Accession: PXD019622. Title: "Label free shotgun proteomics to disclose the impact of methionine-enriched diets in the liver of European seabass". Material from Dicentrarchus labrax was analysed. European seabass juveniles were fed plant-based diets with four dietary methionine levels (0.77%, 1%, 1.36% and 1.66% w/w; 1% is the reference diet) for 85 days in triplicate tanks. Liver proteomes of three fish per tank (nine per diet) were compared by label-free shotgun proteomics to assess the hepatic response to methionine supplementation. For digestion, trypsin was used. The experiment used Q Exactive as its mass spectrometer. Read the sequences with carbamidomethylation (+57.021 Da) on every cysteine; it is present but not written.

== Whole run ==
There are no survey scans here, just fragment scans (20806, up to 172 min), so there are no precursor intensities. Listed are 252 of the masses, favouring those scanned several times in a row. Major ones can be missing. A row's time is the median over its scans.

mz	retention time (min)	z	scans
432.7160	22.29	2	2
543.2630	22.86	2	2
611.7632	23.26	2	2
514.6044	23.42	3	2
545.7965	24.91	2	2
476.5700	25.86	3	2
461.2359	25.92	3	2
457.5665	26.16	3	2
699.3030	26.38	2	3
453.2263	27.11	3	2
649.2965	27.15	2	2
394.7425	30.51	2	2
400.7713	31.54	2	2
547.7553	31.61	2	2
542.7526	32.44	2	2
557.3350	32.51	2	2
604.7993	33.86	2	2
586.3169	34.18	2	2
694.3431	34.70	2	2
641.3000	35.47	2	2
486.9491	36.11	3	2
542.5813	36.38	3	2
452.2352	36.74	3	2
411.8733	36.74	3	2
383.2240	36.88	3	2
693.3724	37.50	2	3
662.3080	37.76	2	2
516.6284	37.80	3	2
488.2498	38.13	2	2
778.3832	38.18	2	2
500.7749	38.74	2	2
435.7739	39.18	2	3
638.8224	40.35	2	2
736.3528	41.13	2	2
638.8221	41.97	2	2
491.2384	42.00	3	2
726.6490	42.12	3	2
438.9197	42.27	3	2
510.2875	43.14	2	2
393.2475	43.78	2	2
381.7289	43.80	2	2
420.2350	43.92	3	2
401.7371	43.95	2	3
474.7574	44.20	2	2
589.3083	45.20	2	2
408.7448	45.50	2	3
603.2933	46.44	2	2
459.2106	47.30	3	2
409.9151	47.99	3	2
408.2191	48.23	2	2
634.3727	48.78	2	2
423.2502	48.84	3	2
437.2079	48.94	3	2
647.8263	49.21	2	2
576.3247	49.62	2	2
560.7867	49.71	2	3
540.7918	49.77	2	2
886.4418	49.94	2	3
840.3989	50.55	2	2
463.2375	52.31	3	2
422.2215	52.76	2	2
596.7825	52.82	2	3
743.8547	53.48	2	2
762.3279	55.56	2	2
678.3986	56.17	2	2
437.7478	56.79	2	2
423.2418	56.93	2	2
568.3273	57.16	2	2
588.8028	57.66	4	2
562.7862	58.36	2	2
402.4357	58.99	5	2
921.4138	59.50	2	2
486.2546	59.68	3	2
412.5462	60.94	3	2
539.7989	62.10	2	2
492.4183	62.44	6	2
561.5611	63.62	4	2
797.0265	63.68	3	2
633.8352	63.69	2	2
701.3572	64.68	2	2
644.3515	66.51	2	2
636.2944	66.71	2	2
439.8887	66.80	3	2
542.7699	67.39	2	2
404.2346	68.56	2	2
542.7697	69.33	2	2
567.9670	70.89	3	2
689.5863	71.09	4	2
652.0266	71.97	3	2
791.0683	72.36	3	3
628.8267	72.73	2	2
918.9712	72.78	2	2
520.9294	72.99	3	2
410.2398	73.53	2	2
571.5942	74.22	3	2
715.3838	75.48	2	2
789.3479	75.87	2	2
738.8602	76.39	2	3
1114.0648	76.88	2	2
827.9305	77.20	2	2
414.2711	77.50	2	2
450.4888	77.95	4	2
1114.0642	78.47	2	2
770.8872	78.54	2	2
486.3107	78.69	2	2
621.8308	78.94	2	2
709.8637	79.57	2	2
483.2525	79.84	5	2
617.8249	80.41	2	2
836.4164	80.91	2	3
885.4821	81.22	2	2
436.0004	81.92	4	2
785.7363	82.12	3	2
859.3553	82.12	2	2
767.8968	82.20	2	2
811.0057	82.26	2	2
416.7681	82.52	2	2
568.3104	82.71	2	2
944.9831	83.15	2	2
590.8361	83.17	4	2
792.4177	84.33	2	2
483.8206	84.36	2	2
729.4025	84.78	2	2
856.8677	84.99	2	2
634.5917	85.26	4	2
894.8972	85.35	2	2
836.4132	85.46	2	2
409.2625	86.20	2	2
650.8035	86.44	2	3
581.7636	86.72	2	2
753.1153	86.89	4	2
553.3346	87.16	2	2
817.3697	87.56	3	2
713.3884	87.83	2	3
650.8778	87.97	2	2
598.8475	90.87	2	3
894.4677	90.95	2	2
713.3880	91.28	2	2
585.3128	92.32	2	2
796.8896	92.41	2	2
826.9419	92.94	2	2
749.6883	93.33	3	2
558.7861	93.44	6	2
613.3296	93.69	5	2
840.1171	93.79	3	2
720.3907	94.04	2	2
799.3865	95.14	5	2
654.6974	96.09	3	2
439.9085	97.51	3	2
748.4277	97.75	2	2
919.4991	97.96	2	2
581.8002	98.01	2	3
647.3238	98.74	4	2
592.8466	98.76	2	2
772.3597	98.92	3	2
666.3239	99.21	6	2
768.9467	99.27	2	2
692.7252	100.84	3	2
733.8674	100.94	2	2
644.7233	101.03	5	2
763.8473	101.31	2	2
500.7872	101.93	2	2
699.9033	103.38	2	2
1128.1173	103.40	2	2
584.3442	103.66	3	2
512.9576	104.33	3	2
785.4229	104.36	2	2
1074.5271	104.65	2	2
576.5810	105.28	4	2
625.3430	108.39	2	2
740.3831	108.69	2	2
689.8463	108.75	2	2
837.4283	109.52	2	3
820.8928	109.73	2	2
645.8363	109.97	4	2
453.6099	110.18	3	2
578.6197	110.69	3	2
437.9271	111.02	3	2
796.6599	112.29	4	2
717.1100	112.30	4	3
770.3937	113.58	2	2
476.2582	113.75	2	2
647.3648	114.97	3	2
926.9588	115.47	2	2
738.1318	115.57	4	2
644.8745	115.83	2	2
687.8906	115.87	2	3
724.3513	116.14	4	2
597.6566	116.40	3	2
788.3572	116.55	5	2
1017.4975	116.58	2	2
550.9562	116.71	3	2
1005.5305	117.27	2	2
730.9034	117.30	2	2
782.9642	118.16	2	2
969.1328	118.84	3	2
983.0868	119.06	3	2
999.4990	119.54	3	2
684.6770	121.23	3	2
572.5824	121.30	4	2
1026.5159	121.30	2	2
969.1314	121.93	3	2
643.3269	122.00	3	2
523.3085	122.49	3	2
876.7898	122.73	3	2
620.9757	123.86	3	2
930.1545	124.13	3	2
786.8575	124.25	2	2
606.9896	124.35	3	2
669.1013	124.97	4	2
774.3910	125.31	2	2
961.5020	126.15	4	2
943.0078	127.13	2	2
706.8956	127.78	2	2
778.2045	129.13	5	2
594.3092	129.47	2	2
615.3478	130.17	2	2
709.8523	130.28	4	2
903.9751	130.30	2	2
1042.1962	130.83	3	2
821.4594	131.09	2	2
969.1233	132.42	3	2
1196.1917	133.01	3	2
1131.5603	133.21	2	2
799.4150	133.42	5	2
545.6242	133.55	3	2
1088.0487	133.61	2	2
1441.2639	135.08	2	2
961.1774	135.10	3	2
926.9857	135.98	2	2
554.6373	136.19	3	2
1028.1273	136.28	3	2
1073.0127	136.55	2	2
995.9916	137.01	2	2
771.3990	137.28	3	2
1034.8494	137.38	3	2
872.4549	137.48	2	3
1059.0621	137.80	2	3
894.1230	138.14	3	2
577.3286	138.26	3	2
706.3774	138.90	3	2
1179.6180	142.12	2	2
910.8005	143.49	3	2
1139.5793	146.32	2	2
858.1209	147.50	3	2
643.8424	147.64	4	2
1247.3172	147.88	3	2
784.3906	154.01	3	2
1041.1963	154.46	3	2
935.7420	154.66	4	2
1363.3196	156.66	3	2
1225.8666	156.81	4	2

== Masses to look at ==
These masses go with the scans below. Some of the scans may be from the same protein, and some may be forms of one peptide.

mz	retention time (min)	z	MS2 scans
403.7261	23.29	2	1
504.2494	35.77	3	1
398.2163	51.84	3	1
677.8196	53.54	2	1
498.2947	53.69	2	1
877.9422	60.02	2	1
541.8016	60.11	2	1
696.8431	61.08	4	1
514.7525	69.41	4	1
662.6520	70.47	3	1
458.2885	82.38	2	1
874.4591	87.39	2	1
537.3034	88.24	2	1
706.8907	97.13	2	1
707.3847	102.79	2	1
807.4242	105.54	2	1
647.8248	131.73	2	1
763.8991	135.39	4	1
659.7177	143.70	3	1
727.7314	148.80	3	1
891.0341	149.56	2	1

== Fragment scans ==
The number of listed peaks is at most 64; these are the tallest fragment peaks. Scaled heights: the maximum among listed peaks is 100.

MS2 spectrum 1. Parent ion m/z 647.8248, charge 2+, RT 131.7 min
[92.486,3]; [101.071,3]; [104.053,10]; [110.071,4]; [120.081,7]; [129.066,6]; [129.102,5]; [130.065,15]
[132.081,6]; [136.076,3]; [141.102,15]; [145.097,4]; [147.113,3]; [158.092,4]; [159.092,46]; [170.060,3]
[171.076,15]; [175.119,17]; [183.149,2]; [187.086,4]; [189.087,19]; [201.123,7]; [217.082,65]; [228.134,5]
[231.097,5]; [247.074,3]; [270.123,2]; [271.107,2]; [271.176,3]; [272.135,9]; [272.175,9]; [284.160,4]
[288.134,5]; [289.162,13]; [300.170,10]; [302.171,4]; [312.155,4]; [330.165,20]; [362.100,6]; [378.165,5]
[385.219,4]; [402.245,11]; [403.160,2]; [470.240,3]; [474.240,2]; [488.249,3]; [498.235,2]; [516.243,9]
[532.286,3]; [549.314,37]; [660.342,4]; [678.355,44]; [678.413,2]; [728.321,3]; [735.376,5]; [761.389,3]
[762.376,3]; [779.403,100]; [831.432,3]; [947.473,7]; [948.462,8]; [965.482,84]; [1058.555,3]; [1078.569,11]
Matched peaks:
  175.12 y1
  289.16 y2
  402.25 y3
  549.31 y4
  678.36 y5
  779.40 y6
  965.48 y7
  1078.57 y8
  217.08 b2
  330.17 b3
  516.24 b4
  158.09 y1-17
  272.14 y2-17
  385.22 y3-17
  532.29 y4-17
  660.34 y5-18
  761.39 y6-18
  762.38 y6-17
  947.47 y7-18
  948.46 y7-17
  474.24 y7-18^2
  312.16 b3-18
  498.24 b4-18
  728.32 b6-18
  189.09 a2
  302.17 a3
  488.25 a4
  228.13 int(LN)
  231.10 int(TE)
  270.12 int(WT-18)
  272.18 int(IW-28)
  288.13 int(WT)
  300.17 int(IW)
  378.17 int(TEF)
  120.08 F immonium
  159.09 W immonium
Candidates, best first:
1. TDIWTEFLNR: 99%

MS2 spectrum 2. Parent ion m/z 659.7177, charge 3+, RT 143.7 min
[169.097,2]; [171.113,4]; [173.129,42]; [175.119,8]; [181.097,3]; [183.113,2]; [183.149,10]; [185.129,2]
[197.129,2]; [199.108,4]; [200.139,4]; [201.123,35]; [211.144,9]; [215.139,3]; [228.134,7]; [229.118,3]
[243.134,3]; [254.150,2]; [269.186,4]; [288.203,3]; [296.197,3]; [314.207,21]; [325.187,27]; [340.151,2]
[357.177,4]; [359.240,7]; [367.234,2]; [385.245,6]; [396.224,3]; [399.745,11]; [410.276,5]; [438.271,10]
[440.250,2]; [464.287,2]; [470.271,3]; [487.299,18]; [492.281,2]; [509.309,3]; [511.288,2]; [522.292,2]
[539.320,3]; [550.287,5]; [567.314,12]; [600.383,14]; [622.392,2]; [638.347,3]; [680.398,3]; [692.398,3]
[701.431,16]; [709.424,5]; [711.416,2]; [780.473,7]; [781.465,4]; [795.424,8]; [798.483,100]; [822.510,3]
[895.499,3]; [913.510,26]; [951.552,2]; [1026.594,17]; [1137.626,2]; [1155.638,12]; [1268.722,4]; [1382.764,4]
Matched peaks:
  175.12 y1
  288.20 y2
  359.24 y3
  487.30 y4
  600.38 y5
  701.43 y6
  798.48 y7
  399.75 y7^2
  913.51 y8
  1026.59 y9
  1155.64 y10
  1268.72 y11
  1382.76 y12
  201.12 b2
  314.21 b3
  385.25 b4
  709.42 b7
  822.51 b8
  951.55 b9
  470.27 y4-17
  780.47 y7-18
  895.50 y8-18
  1137.63 y10-18
  183.11 b2-18
  296.20 b3-18
  367.23 b4-18
  464.29 b5-18
  692.40 b7-17
  173.13 a2
  169.10 int(AP)
  171.11 int(PT-28)
  181.10 int(PT-18)
  183.15 int(PL-28)
  185.13 int(LA)
  197.13 int(TI-18)
  199.11 int(PT)
  200.14 int(LN-28)
  211.14 int(PL)
  215.14 int(TI)
  228.13 int(LN)
  229.12 int(ID)
  243.13 int(LE)
  325.19 int(PLN)
  357.18 int(NLE)
  396.22 int(APLN)
  438.27 int(PLNL)
  440.25 int(PTIQ)
  511.29 int(PTIQA)
  567.31 int(PLNLE)
  680.40 int(PLNLEI)
Candidates, best first:
1. SLLAPLNLEIDPTIQAIR: 99%

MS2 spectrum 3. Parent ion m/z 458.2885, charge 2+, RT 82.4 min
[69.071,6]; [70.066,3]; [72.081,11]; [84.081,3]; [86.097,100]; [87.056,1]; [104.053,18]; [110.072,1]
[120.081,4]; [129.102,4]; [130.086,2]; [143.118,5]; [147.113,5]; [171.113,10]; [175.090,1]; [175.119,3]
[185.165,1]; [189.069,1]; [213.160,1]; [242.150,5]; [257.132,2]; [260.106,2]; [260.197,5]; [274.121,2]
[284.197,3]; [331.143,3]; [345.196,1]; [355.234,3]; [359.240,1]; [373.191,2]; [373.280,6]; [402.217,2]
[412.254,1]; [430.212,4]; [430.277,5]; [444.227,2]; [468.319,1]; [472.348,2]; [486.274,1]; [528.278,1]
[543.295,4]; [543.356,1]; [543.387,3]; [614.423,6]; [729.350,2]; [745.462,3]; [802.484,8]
Matched peaks:
  147.11 y1
  260.20 y2
  373.28 y3
  472.35 y4
  543.39 y5
  614.42 y6
  745.46 y7
  802.48 y8
  171.11 b2
  373.19 b4
  444.23 b5
  543.30 b6
  129.10 y1-18
  130.09 y1-17
  143.12 a2
  345.20 a4
  185.17 int(VL-28)
  189.07 int(GM)
  213.16 int(VL)
  242.15 int(AAV)
  260.11 int(GMA)
  274.12 int(MAA)
  284.20 int(AVL)
  331.14 int(GMAA)
  355.23 int(AAVL)
  72.08 V immonium
  84.08 K-17 immonium
  86.10 L/I immonium
  104.05 M immonium
Candidates, best first:
1. IGMAAVLLK: 99%

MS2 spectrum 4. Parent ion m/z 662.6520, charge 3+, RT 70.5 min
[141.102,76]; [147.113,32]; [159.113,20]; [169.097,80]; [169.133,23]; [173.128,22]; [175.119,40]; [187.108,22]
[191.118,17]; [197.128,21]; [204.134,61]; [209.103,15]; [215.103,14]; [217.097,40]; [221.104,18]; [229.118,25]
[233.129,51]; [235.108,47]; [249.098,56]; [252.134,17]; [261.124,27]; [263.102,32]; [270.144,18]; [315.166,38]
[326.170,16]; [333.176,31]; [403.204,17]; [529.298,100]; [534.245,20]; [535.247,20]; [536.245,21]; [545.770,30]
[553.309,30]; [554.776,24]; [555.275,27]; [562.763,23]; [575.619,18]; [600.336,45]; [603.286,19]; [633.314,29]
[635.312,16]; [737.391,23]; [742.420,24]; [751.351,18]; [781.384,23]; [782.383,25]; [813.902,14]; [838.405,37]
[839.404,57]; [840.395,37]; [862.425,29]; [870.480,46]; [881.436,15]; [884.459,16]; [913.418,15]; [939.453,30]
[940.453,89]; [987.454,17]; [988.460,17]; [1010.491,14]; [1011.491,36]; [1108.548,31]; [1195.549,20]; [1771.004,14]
Matched peaks:
  147.11 y1
  204.13 y2
  333.18 y3
  529.30 y5
  600.34 y6
  737.39 y7
  884.46 y8
  813.90 y14^2
  862.43 y15^2
  263.10 b2
  187.11 y2-17
  315.17 y3-18
  235.11 a2
  326.17 int(PVE)
Candidates, best first:
1. FDPYEHEALFHAPVEGK: 99%

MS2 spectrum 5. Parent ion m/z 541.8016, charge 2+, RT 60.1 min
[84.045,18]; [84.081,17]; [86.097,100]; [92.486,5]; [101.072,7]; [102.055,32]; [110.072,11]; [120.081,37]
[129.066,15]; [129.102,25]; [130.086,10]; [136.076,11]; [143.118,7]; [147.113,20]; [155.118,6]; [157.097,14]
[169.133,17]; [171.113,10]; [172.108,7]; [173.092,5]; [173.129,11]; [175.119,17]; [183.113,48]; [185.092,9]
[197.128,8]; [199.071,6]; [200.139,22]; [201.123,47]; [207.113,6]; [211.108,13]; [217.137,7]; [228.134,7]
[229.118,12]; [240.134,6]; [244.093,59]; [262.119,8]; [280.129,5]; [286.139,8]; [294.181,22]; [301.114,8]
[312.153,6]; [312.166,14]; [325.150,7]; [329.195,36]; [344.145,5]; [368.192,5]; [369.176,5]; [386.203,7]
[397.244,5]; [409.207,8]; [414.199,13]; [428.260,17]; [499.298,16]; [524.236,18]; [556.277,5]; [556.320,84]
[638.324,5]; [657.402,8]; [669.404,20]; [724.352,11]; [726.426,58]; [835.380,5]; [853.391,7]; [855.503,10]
Matched peaks:
  175.12 y1
  329.20 y3
  428.26 y4
  499.30 y5
  556.32 y6
  669.40 y7
  726.43 y8
  129.07 b2
  244.09 b3
  414.20 b5
  312.17 y3-17
  101.07 a2
  386.20 a5
  143.12 int(LG-28)
  169.13 int(VP-28)
  171.11 int(LG)
  197.13 int(VP)
  201.12 int(DL-28)
  228.13 int(GLG)
  229.12 int(DL)
  286.14 int(GDL)
  86.10 L/I immonium
Candidates, best first:
1. AGDLGLGAVPGR: 99%

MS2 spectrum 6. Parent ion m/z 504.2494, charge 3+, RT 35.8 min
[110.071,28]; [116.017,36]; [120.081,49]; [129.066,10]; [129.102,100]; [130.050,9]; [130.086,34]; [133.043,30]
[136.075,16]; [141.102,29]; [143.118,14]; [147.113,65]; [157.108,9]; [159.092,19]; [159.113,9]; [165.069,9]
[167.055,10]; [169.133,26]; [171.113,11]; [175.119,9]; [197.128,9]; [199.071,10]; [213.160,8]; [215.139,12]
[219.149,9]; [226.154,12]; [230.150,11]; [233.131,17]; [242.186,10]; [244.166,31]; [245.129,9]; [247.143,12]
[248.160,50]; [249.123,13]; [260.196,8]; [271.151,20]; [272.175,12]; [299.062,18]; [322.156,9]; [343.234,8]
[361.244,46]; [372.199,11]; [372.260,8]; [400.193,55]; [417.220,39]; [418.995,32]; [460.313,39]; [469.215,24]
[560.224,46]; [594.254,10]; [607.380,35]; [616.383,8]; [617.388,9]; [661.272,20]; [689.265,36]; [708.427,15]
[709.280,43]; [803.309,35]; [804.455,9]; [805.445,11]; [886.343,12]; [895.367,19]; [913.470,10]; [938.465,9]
Matched peaks:
  147.11 y1
  248.16 y2
  361.24 y3
  460.31 y4
  607.38 y5
  708.43 y6
  271.15 b2
  400.19 b3
  560.22 b4
  689.27 b5
  803.31 b6
  129.10 y1-18
  130.09 y1-17
  230.15 y2-18
  343.23 y3-18
  804.46 y7-18
  805.45 y7-17
  886.34 b7-18
  372.20 a3
  661.27 a5
  197.13 int(LT-18)
  213.16 int(VL)
  215.14 int(LT)
  219.15 int(FV-28)
  247.14 int(FV)
  249.12 int(TF)
  120.08 F immonium
  133.04 C(cam) immonium
Candidates, best first:
1. RNECENTFVLTK: 99%

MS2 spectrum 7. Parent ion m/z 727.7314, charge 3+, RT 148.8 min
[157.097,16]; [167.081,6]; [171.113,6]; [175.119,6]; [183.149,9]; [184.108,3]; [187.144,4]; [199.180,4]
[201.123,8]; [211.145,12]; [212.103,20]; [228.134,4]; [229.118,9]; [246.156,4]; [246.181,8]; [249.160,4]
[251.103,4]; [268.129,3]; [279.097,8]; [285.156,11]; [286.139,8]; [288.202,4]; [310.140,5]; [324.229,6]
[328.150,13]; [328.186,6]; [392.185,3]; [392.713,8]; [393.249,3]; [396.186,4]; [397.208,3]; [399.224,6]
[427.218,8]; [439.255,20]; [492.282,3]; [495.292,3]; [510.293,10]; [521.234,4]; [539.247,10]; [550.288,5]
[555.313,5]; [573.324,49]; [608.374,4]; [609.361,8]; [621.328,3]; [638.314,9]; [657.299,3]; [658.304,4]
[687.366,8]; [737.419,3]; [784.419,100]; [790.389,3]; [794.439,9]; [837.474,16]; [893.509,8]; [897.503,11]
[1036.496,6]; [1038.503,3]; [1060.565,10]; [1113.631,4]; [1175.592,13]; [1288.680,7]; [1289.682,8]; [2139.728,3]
Matched peaks:
  246.18 y2
  573.32 y5
  687.37 y6
  784.42 y7
  392.71 y7^2
  897.50 y8
  1060.57 y9
  1175.59 y10
  1288.68 y11
  157.10 b2
  285.16 b3
  495.29 b5
  608.37 b6
  794.44 b8
  893.51 b9
  555.31 y5-18
  268.13 b3-17
  171.11 int(AV)
  183.15 int(PL-28)
  184.11 int(PN-28)
  201.12 int(LD-28)
  211.15 int(PL)
  212.10 int(PN)
  228.13 int(VQ)
  229.12 int(LD)
  251.10 int(DY-28)
  279.10 int(DY)
  286.14 int(DAV)
  310.14 int(PTE-18)
  324.23 int(PLL)
  328.15 int(PTE)
  328.19 int(VLD)
  399.22 int(LDAV)
  427.22 int(PTEV)
  439.26 int(PLLD)
  510.29 int(PLLDA)
  539.25 int(PNPTE)
  609.36 int(PLLDAV)
  638.31 int(PNPTEV)
  1289.68 y11 13C
Candidates, best first:
1. GVQPLLDAVLDYLPNPTEVK: 99%

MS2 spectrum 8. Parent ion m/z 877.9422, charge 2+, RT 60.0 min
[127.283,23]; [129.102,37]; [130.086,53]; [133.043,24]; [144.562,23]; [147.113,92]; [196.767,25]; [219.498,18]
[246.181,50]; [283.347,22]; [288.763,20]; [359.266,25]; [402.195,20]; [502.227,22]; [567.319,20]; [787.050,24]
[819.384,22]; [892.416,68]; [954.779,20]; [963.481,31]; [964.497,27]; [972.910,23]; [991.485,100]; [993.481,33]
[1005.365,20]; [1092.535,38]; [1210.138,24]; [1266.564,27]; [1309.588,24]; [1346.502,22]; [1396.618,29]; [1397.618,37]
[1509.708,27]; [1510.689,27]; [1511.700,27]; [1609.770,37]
Matched peaks:
  147.11 y1
  246.18 y2
  359.27 y3
  502.23 b4
  892.42 b7
  991.49 b8
  1092.54 b9
  1309.59 b11
  1396.62 b12
  1509.71 b13
  129.10 y1-18
  130.09 y1-17
  133.04 C(cam) immonium
  1397.62 b12 13C
Candidates, best first:
1. RESELNYVTCGSLVK: 99%

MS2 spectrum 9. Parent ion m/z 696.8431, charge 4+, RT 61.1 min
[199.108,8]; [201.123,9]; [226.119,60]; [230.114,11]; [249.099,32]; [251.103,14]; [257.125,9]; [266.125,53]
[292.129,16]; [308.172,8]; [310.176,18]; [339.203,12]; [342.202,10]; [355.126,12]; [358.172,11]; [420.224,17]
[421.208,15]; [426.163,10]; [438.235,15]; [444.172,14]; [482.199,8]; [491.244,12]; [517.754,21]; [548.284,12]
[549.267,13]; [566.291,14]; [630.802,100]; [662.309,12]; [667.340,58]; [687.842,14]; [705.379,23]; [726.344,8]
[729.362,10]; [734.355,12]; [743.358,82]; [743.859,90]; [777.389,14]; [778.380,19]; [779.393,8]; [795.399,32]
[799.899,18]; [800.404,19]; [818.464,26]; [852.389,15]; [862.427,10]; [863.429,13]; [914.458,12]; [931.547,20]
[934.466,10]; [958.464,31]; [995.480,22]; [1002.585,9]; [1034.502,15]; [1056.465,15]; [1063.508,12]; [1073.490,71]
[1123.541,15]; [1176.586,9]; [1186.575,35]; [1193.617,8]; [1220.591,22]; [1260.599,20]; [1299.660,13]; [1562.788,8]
Matched peaks:
  310.18 y2
  438.24 y3
  566.29 y4
  667.34 y5
  795.40 y6
  958.46 y7
  1073.49 y8
  1186.58 y9
  1299.66 y10
  266.13 b2
  482.20 b4
  1034.50 b9
  517.75 b9^2
  1260.60 b11
  630.80 b11^2
  743.36 b13^2
  799.90 b14^2
  995.48 b17^2
  420.22 y3-18
  421.21 y3-17
  548.28 y4-18
  549.27 y4-17
  777.39 y6-18
  778.38 y6-17
  1056.47 y8-17
  249.10 b2-17
  734.36 b6-17
  226.12 int(PQ)
  230.11 int(QT)
  257.13 int(QQ)
  292.13 int(YQ)
  339.20 int(PQI)
  342.20 int(ILD)
  358.17 int(QTQ)
  743.86 b13^2 13C
  800.40 b14^2 13C
Candidates, best first:
1. HQSEIRPGEPEPQILDYQTQQYK: 99%

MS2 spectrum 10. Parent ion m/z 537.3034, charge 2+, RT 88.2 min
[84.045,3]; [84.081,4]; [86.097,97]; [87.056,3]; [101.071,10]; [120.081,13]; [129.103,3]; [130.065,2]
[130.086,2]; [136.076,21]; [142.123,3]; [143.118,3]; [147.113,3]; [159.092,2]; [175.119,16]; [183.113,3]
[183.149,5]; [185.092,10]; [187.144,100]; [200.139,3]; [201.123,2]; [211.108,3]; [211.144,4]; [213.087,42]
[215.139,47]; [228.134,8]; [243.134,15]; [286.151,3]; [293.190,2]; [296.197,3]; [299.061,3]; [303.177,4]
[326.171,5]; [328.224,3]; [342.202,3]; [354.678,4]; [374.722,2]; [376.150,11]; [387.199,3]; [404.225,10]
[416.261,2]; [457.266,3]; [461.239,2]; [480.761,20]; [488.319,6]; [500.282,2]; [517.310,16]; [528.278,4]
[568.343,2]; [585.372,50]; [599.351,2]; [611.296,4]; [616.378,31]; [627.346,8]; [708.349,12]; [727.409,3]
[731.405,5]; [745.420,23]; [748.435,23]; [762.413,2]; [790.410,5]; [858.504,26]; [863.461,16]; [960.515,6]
Matched peaks:
  175.12 y1
  488.32 y4
  585.37 y5
  293.19 y5^2
  748.44 y6
  374.72 y6^2
  863.46 y7
  960.52 y8
  480.76 y8^2
  211.14 b2
  326.17 b3
  568.34 y5-17
  731.41 y6-17
  183.15 a2
  376.15 int(PDY)
  461.24 int(YPSL)
  86.10 L/I immonium
  136.08 Y immonium
Candidates, best first:
1. IPDYPSLLR: 99%
Likely also present: TIIEVLTQR (2+, m/z 536.82): b2 215.14, y2 303.18, b3 328.22, y3 404.23, b4 457.27, y4 517.31, y5 616.38, y6 745.42, y7 858.50

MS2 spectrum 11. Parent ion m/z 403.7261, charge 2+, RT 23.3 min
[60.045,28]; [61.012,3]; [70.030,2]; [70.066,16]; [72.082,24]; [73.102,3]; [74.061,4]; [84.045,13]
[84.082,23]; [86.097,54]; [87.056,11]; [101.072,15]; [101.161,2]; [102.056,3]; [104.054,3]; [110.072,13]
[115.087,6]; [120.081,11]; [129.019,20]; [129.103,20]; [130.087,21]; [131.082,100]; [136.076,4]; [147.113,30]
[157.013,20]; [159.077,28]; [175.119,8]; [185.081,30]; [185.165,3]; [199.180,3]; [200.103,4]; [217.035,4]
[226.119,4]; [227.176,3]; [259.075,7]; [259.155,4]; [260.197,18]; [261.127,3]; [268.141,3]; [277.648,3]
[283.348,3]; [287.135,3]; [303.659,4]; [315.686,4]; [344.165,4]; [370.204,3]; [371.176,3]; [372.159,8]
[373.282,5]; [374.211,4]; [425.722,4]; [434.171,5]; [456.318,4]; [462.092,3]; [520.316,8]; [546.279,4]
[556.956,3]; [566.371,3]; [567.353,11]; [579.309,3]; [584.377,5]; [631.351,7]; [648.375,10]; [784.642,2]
Matched peaks:
  147.11 y1
  260.20 y2
  373.28 y3
  520.32 y4
  648.38 y5
  159.08 b2
  287.14 b3
  434.17 b4
  129.10 y1-18
  130.09 y1-17
  456.32 y4-64
  584.38 y5-64
  631.35 y5-17
  60.05 a1
  131.08 a2
  199.18 int(IL-28)
  200.10 int(AQ)
  227.18 int(IL)
  261.13 int(M(+15.99)I)
  374.21 int(M(+15.99)IL)
  84.05 Q-17 immonium
  84.08 K-17 immonium
  86.10 L/I immonium
  101.07 Q immonium
  104.05 M immonium
Candidates, best first:
1. SAQM(+15.99)ILK: 99%

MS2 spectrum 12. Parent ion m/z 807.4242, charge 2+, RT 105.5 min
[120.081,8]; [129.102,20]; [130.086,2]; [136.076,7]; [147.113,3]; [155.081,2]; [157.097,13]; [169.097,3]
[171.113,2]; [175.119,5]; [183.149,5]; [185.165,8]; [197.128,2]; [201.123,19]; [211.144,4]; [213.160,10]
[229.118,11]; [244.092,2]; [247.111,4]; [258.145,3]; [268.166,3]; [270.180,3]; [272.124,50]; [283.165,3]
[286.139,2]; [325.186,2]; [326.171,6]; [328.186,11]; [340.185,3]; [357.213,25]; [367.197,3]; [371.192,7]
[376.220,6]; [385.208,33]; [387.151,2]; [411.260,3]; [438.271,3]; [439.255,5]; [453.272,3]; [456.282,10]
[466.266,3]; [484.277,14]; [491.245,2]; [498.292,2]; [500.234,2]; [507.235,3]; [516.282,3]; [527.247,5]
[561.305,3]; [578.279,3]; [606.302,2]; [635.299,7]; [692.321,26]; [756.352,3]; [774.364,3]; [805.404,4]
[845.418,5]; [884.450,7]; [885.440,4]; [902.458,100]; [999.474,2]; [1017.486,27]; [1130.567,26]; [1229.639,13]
Matched peaks:
  147.11 y1
  376.22 y3
  491.25 y4
  578.28 y5
  635.30 y6
  692.32 y7
  805.40 y8
  902.46 y9
  1017.49 y10
  1130.57 y11
  1229.64 y12
  157.10 b2
  272.12 b3
  385.21 b4
  484.28 b5
  130.09 y1-17
  258.15 y2-17
  884.45 y9-18
  885.44 y9-17
  999.47 y10-18
  367.20 b4-18
  466.27 b5-18
  129.10 a2
  357.21 a4
  456.28 a5
  171.11 int(LG)
  183.15 int(PL-28)
  185.17 int(IV-28)
  201.12 int(DI-28)
  211.14 int(PL)
  213.16 int(IV)
  229.12 int(DI)
  268.17 int(PLG)
  325.19 int(PLGG)
  326.17 int(LDP)
  328.19 int(VDI)
  439.26 int(LDPL)
  527.25 int(PLGGSD)
Candidates, best first:
1. GVDIVLDPLGGSDTQK: 99%

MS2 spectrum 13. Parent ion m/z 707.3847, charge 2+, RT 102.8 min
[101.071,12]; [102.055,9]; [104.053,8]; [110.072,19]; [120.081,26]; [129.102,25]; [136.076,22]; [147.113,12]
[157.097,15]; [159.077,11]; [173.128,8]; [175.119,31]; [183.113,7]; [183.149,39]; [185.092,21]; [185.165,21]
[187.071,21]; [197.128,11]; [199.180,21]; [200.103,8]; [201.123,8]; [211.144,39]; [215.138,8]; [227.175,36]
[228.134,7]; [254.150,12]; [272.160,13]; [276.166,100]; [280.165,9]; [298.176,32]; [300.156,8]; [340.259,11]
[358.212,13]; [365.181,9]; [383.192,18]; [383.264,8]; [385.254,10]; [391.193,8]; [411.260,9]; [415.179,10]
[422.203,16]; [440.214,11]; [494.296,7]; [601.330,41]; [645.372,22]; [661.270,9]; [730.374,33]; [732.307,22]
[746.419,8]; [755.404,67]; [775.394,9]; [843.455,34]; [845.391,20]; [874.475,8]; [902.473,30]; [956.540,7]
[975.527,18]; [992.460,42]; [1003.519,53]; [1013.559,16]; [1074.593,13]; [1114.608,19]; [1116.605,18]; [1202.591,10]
Matched peaks:
  175.12 y1
  276.17 y2
  391.19 y3
  601.33 y5
  730.37 y6
  843.46 y7
  956.54 y8
  1013.56 y9
  1114.61 y10
  187.07 b2
  300.16 b3
  383.19 b4-18
  440.21 b5-18
  102.06 a1
  159.08 a2
  272.16 a3
Candidates, best first:
1. EGITGLIEPIN(+0.98)TR: 99%

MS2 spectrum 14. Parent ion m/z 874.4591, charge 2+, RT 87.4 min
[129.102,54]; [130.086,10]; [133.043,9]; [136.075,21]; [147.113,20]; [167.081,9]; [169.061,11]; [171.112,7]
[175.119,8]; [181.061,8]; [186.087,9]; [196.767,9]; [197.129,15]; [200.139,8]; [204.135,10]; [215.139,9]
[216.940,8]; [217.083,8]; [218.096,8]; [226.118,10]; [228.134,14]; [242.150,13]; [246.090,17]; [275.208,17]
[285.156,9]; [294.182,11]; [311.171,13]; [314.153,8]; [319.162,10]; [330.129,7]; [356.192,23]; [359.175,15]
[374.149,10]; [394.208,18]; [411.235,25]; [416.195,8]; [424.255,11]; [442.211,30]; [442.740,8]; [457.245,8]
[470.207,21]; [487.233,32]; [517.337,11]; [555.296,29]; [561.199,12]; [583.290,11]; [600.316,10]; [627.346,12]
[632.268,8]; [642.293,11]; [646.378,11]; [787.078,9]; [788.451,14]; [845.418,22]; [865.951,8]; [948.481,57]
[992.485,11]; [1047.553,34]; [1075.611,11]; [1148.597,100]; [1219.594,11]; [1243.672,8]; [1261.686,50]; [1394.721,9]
Matched peaks: none made
Candidates, best first: unknown

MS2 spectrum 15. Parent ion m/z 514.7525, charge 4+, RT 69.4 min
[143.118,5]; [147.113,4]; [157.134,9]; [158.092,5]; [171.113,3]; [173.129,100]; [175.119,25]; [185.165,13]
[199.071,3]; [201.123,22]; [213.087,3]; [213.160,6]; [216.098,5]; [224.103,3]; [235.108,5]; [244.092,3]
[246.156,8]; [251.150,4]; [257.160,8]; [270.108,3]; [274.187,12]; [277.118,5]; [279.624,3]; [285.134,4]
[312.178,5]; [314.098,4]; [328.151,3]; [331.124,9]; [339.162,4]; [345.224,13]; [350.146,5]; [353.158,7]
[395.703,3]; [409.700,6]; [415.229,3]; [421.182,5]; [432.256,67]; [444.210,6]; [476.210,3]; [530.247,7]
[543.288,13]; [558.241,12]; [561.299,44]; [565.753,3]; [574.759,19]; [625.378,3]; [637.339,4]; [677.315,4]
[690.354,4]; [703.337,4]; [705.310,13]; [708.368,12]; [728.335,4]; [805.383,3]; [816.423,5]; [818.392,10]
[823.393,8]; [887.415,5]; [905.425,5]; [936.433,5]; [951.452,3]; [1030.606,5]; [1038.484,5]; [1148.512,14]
Matched peaks:
  175.12 y1
  274.19 y2
  345.22 y3
  432.26 y4
  561.30 y5
  708.37 y6
  823.39 y7
  951.45 y8
  1038.48 y9
  201.12 b2
  905.43 b8
  158.09 y1-17
  257.16 y2-17
  415.23 y4-17
  543.29 y5-18
  690.35 y6-18
  805.38 y7-18
  887.42 b8-18
  444.21 b8-18^2
  173.13 a2
  143.12 int(AV-28)
  171.11 int(AV)
  213.09 int(PD)
  216.10 int(SQ)
  244.09 int(QD)
  277.12 int(FE)
  285.13 int(HF)
  331.12 int(SQD)
  350.15 int(PDH)
  421.18 int(PDHA)
  558.24 int(PDHAH)
  705.31 int(PDHAHF)
Candidates, best first:
1. TVPDHAHFLSQDFESAVR: 99%

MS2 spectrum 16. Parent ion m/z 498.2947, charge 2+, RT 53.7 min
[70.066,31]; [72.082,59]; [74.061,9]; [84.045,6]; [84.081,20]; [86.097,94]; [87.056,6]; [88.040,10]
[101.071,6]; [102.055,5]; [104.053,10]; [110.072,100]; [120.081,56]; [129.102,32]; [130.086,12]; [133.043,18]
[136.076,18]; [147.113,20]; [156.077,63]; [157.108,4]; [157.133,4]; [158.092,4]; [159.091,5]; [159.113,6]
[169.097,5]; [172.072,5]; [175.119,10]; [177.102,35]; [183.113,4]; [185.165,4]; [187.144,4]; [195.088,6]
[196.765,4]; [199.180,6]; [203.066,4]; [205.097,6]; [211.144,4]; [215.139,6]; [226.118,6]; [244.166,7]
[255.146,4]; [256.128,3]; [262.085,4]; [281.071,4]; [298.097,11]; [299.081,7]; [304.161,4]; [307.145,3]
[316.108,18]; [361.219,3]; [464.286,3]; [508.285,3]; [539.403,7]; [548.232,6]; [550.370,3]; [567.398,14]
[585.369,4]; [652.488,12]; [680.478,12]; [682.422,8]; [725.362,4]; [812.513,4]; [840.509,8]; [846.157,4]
Matched peaks:
  156.08 y1
  316.11 y2
  567.40 b5
  680.48 b6
  840.51 b7
  298.10 y2-18
  550.37 b5-17
  539.40 a5
  652.49 a6
  812.51 a7
  86.10 L/I immonium
  110.07 H immonium
  133.04 C(cam) immonium
Candidates, best first:
1. RLLLAICH: 90%

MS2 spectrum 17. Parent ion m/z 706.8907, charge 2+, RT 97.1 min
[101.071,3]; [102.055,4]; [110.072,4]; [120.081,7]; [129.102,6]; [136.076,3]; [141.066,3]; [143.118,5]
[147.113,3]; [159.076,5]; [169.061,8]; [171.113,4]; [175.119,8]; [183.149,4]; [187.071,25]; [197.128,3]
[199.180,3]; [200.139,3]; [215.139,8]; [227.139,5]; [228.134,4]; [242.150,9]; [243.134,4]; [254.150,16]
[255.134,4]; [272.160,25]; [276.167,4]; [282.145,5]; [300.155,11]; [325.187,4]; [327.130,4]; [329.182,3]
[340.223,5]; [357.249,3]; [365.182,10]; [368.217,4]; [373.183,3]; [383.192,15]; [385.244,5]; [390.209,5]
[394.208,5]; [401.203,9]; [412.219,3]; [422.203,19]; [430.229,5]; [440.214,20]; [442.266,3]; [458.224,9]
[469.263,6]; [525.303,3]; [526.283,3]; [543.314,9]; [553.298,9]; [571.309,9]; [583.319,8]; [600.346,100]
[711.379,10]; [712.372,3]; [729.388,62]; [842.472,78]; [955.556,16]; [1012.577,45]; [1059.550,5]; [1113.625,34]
Against scan 13, this peptide measures about 0.99 Da lighter. Recurring here: that scan's b2, b3, y1 and y2. Moved by the same mass: scan 13's y3 to 390.21, y5 to 600.35, y6 to 729.39, y7 to 842.47, y8 to 955.56.
Matched peaks:
  175.12 y1
  276.17 y2
  390.21 y3
  600.35 y5
  729.39 y6
  842.47 y7
  955.56 y8
  1012.58 y9
  1113.63 y10
  187.07 b2
  300.16 b3
  401.20 b4
  458.22 b5
  571.31 b6
  373.18 y3-17
  583.32 y5-17
  711.38 y6-18
  169.06 b2-18
  282.15 b3-18
  383.19 b4-18
  440.21 b5-18
  553.30 b6-18
  102.06 a1
  159.08 a2
  272.16 a3
  430.23 a5
  543.31 a6
  143.12 int(GI-28)
  171.11 int(GI)
  197.13 int(IT-18)
  200.14 int(IN-28)
  215.14 int(IT)
  228.13 int(IN)
  243.13 int(IE)
  325.19 int(PIN)
  329.18 int(INT)
  385.24 int(ITGL)
Candidates, best first:
1. EGITGLIEPINTR: 99%

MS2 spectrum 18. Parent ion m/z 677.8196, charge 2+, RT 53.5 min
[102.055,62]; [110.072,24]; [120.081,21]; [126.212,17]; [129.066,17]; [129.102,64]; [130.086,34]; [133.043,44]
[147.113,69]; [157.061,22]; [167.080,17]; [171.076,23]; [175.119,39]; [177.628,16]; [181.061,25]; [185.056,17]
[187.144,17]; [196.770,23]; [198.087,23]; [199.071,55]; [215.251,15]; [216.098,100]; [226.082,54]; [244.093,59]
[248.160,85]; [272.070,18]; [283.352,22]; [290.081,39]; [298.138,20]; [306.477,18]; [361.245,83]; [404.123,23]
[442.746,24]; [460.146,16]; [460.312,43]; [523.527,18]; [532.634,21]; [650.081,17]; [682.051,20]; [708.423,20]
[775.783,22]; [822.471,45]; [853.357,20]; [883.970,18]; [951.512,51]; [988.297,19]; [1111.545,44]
Against scan 6, the neutral mass is about 156.10 Da lighter. The peaks in common include scan 6's y1, y2, y3, y4 and y6. Moved by the same mass: that scan's b3 to 244.09 (b2 here), b4 to 404.12 (b3 here).
Matched peaks:
  147.11 y1
  248.16 y2
  361.25 y3
  460.31 y4
  708.42 y6
  822.47 y7
  951.51 y8
  1111.55 y9
  244.09 b2
  404.12 b3
  129.10 y1-18
  130.09 y1-17
  226.08 b2-18
  216.10 a2
  272.07 int(EC-18)
  290.08 int(EC)
  102.06 E immonium
  120.08 F immonium
  133.04 C(cam) immonium
Candidates, best first:
1. NECENTFVLTK: 99%

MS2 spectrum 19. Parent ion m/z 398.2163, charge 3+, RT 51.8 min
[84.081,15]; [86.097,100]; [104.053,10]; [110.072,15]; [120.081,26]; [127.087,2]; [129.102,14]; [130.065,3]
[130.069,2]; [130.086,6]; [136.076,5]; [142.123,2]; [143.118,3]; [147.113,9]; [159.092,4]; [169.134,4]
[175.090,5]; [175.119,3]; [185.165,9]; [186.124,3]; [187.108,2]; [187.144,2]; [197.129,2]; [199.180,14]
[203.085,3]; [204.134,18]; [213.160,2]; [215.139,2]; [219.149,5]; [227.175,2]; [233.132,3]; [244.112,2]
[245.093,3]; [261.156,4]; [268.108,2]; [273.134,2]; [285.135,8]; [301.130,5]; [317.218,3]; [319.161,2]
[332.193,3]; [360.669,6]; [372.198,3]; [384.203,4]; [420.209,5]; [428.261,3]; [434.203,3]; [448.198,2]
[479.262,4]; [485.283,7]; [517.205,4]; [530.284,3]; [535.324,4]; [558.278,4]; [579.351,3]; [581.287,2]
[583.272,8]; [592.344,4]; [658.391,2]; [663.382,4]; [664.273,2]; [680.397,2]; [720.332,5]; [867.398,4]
Matched peaks:
  147.11 y1
  204.13 y2
  319.16 y3
  420.21 y4
  583.27 y5
  720.33 y6
  360.67 y6^2
  867.40 y7
  434.20 y7^2
  227.18 b2
  129.10 y1-18
  130.09 y1-17
  186.12 y2-18
  187.11 y2-17
  199.18 a2
  185.17 int(IV-28)
  213.16 int(IV)
  273.13 int(HY-28)
  285.14 int(FH)
  301.13 int(HY)
  384.20 int(VFH)
  448.20 int(FHY)
  517.21 int(HYTD)
  84.08 K-17 immonium
  86.10 L/I immonium
  110.07 H immonium
  120.08 F immonium
  136.08 Y immonium
Candidates, best first:
1. IIVFHYTDGK: 99%
Likely also present: RTNWFGPVGR (3+, m/z 397.21): y1 175.12, b3 372.20, y4 428.26, y5 485.28, b4 558.28

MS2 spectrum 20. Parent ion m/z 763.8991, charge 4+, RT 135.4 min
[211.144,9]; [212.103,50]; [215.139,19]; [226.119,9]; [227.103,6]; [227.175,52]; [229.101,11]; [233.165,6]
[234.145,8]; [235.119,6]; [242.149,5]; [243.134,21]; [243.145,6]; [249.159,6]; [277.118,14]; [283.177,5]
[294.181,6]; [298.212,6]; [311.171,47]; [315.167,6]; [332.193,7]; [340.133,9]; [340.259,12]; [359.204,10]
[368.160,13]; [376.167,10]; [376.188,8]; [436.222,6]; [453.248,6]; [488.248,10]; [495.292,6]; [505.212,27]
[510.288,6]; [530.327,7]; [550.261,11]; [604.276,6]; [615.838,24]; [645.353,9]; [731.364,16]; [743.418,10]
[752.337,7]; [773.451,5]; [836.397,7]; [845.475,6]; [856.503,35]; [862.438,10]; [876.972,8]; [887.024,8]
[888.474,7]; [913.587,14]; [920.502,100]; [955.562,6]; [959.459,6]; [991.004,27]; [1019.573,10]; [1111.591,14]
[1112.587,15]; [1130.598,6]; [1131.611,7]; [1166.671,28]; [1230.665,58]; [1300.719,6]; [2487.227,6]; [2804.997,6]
Matched peaks:
  332.19 y3
  530.33 y5
  645.35 y6
  773.45 y7
  888.47 y8
  1130.60 y10
  1300.72 y12
  991.00 y18^2
  2487.23 y22
  227.18 b2
  340.26 b3
  315.17 y3-17
  1112.59 y10-18
  1131.61 y10 13C
Candidates, best first:
1. LLLEPMFEVPHSDIMAVELDKDVVQGK: 90%

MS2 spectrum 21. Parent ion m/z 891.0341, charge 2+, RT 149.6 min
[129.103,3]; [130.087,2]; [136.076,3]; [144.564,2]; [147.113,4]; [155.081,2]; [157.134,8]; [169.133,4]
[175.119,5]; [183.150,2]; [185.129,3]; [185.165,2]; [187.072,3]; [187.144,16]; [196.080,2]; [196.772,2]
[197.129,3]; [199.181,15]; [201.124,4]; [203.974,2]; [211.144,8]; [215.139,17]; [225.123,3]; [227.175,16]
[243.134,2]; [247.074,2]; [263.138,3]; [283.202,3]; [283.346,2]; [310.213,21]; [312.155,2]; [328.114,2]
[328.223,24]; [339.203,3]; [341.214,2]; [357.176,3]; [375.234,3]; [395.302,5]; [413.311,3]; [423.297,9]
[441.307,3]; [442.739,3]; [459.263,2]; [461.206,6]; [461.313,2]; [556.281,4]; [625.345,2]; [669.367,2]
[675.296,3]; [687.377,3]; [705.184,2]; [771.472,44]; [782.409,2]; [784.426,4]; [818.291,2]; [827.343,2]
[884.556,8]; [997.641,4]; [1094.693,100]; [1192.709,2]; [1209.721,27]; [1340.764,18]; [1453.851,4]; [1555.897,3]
Matched peaks:
  175.12 y1
  375.23 y3
  771.47 y7
  884.56 y8
  997.64 y9
  1094.69 y10
  1209.72 y11
  1340.76 y12
  1453.85 y13
  227.18 b2
  328.22 b3
  441.31 b4
  687.38 b6
  784.43 b7
  310.21 b3-18
  423.30 b4-18
  669.37 b6-18
  199.18 a2
  413.31 a4
  183.15 int(PL-28)
  187.14 int(LT-28)
  197.13 int(LT-18)
  201.12 int(LS)
  211.14 int(PL)
  215.14 int(LT)
  247.07 int(MD)
  459.26 int(LTLM)
  461.21 int(TLMD)
Candidates, best first:
1. LLTLMDPLLPLSVLSR: 99%

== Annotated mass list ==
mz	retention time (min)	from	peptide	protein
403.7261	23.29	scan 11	SAQM(+15.99)ILK	acox1
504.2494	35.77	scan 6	RNECENTFVLTK	KRT8
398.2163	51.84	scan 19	IIVFHYTDGK	ddb1
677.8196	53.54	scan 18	NECENTFVLTK	KRT8
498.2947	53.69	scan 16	RLLLAICH	anxa13
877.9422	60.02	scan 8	RESELNYVTCGSLVK	sdf2l1
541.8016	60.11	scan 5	AGDLGLGAVPGR	hyi
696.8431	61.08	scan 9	HQSEIRPGEPEPQILDYQTQQYK	acox1
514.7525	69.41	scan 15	TVPDHAHFLSQDFESAVR	a variant or close relative of dihydrofolate reductase (A0A8C4I103)
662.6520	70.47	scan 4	FDPYEHEALFHAPVEGK	grpel1
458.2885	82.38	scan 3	IGMAAVLLK	long-chain-fatty-acid--CoA ligase (A0A8C4EJM4)
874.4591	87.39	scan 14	unassigned	-
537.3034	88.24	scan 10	IPDYPSLLR	col6a1
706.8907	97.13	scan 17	EGITGLIEPINTR	hyi
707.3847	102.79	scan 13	EGITGLIEPIN(+0.98)TR	hyi
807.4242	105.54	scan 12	GVDIVLDPLGGSDTQK	VAT1
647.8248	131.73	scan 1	TDIWTEFLNR	long-chain-fatty-acid--CoA ligase (A0A8C4EJM4)
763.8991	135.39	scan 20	LLLEPMFEVPHSDIMAVELDKDVVQGK	clpxb
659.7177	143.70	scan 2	SLLAPLNLEIDPTIQAIR	KRT8
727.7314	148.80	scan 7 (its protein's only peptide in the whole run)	GVQPLLDAVLDYLPNPTEVK	GFM1 (rests on one peptide)
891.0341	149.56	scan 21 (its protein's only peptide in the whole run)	LLTLMDPLLPLSVLSR	lipeb (rests on one peptide)

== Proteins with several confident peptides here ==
- Scans 1 and 3: 2 peptides of long-chain-fatty-acid--CoA ligase (zgc:101540, A0A8C4EJM4). These scans cover residues 353-362 and 534-542 of its 630 residues.
- Scans 2, 6 and 18: 3 peptides of 'Keratin, type II cytoskeletal 8' (KRT8, E6ZFH1). These scans cover residues 114-131 and 229-240 of its 557 residues.
- Scans 5, 13 and 17: 2 peptides of Putative hydroxypyruvate isomerase (hyi, A0A8P4GHF6). These scans cover residues 71-82 and 143-155 of its 271 residues.
- Scans 9 and 11: 2 peptides of Acyl-coenzyme A oxidase (acox1, A0A8C4HYT9). These scans cover residues 67-73 and 310-332 of its 663 residues.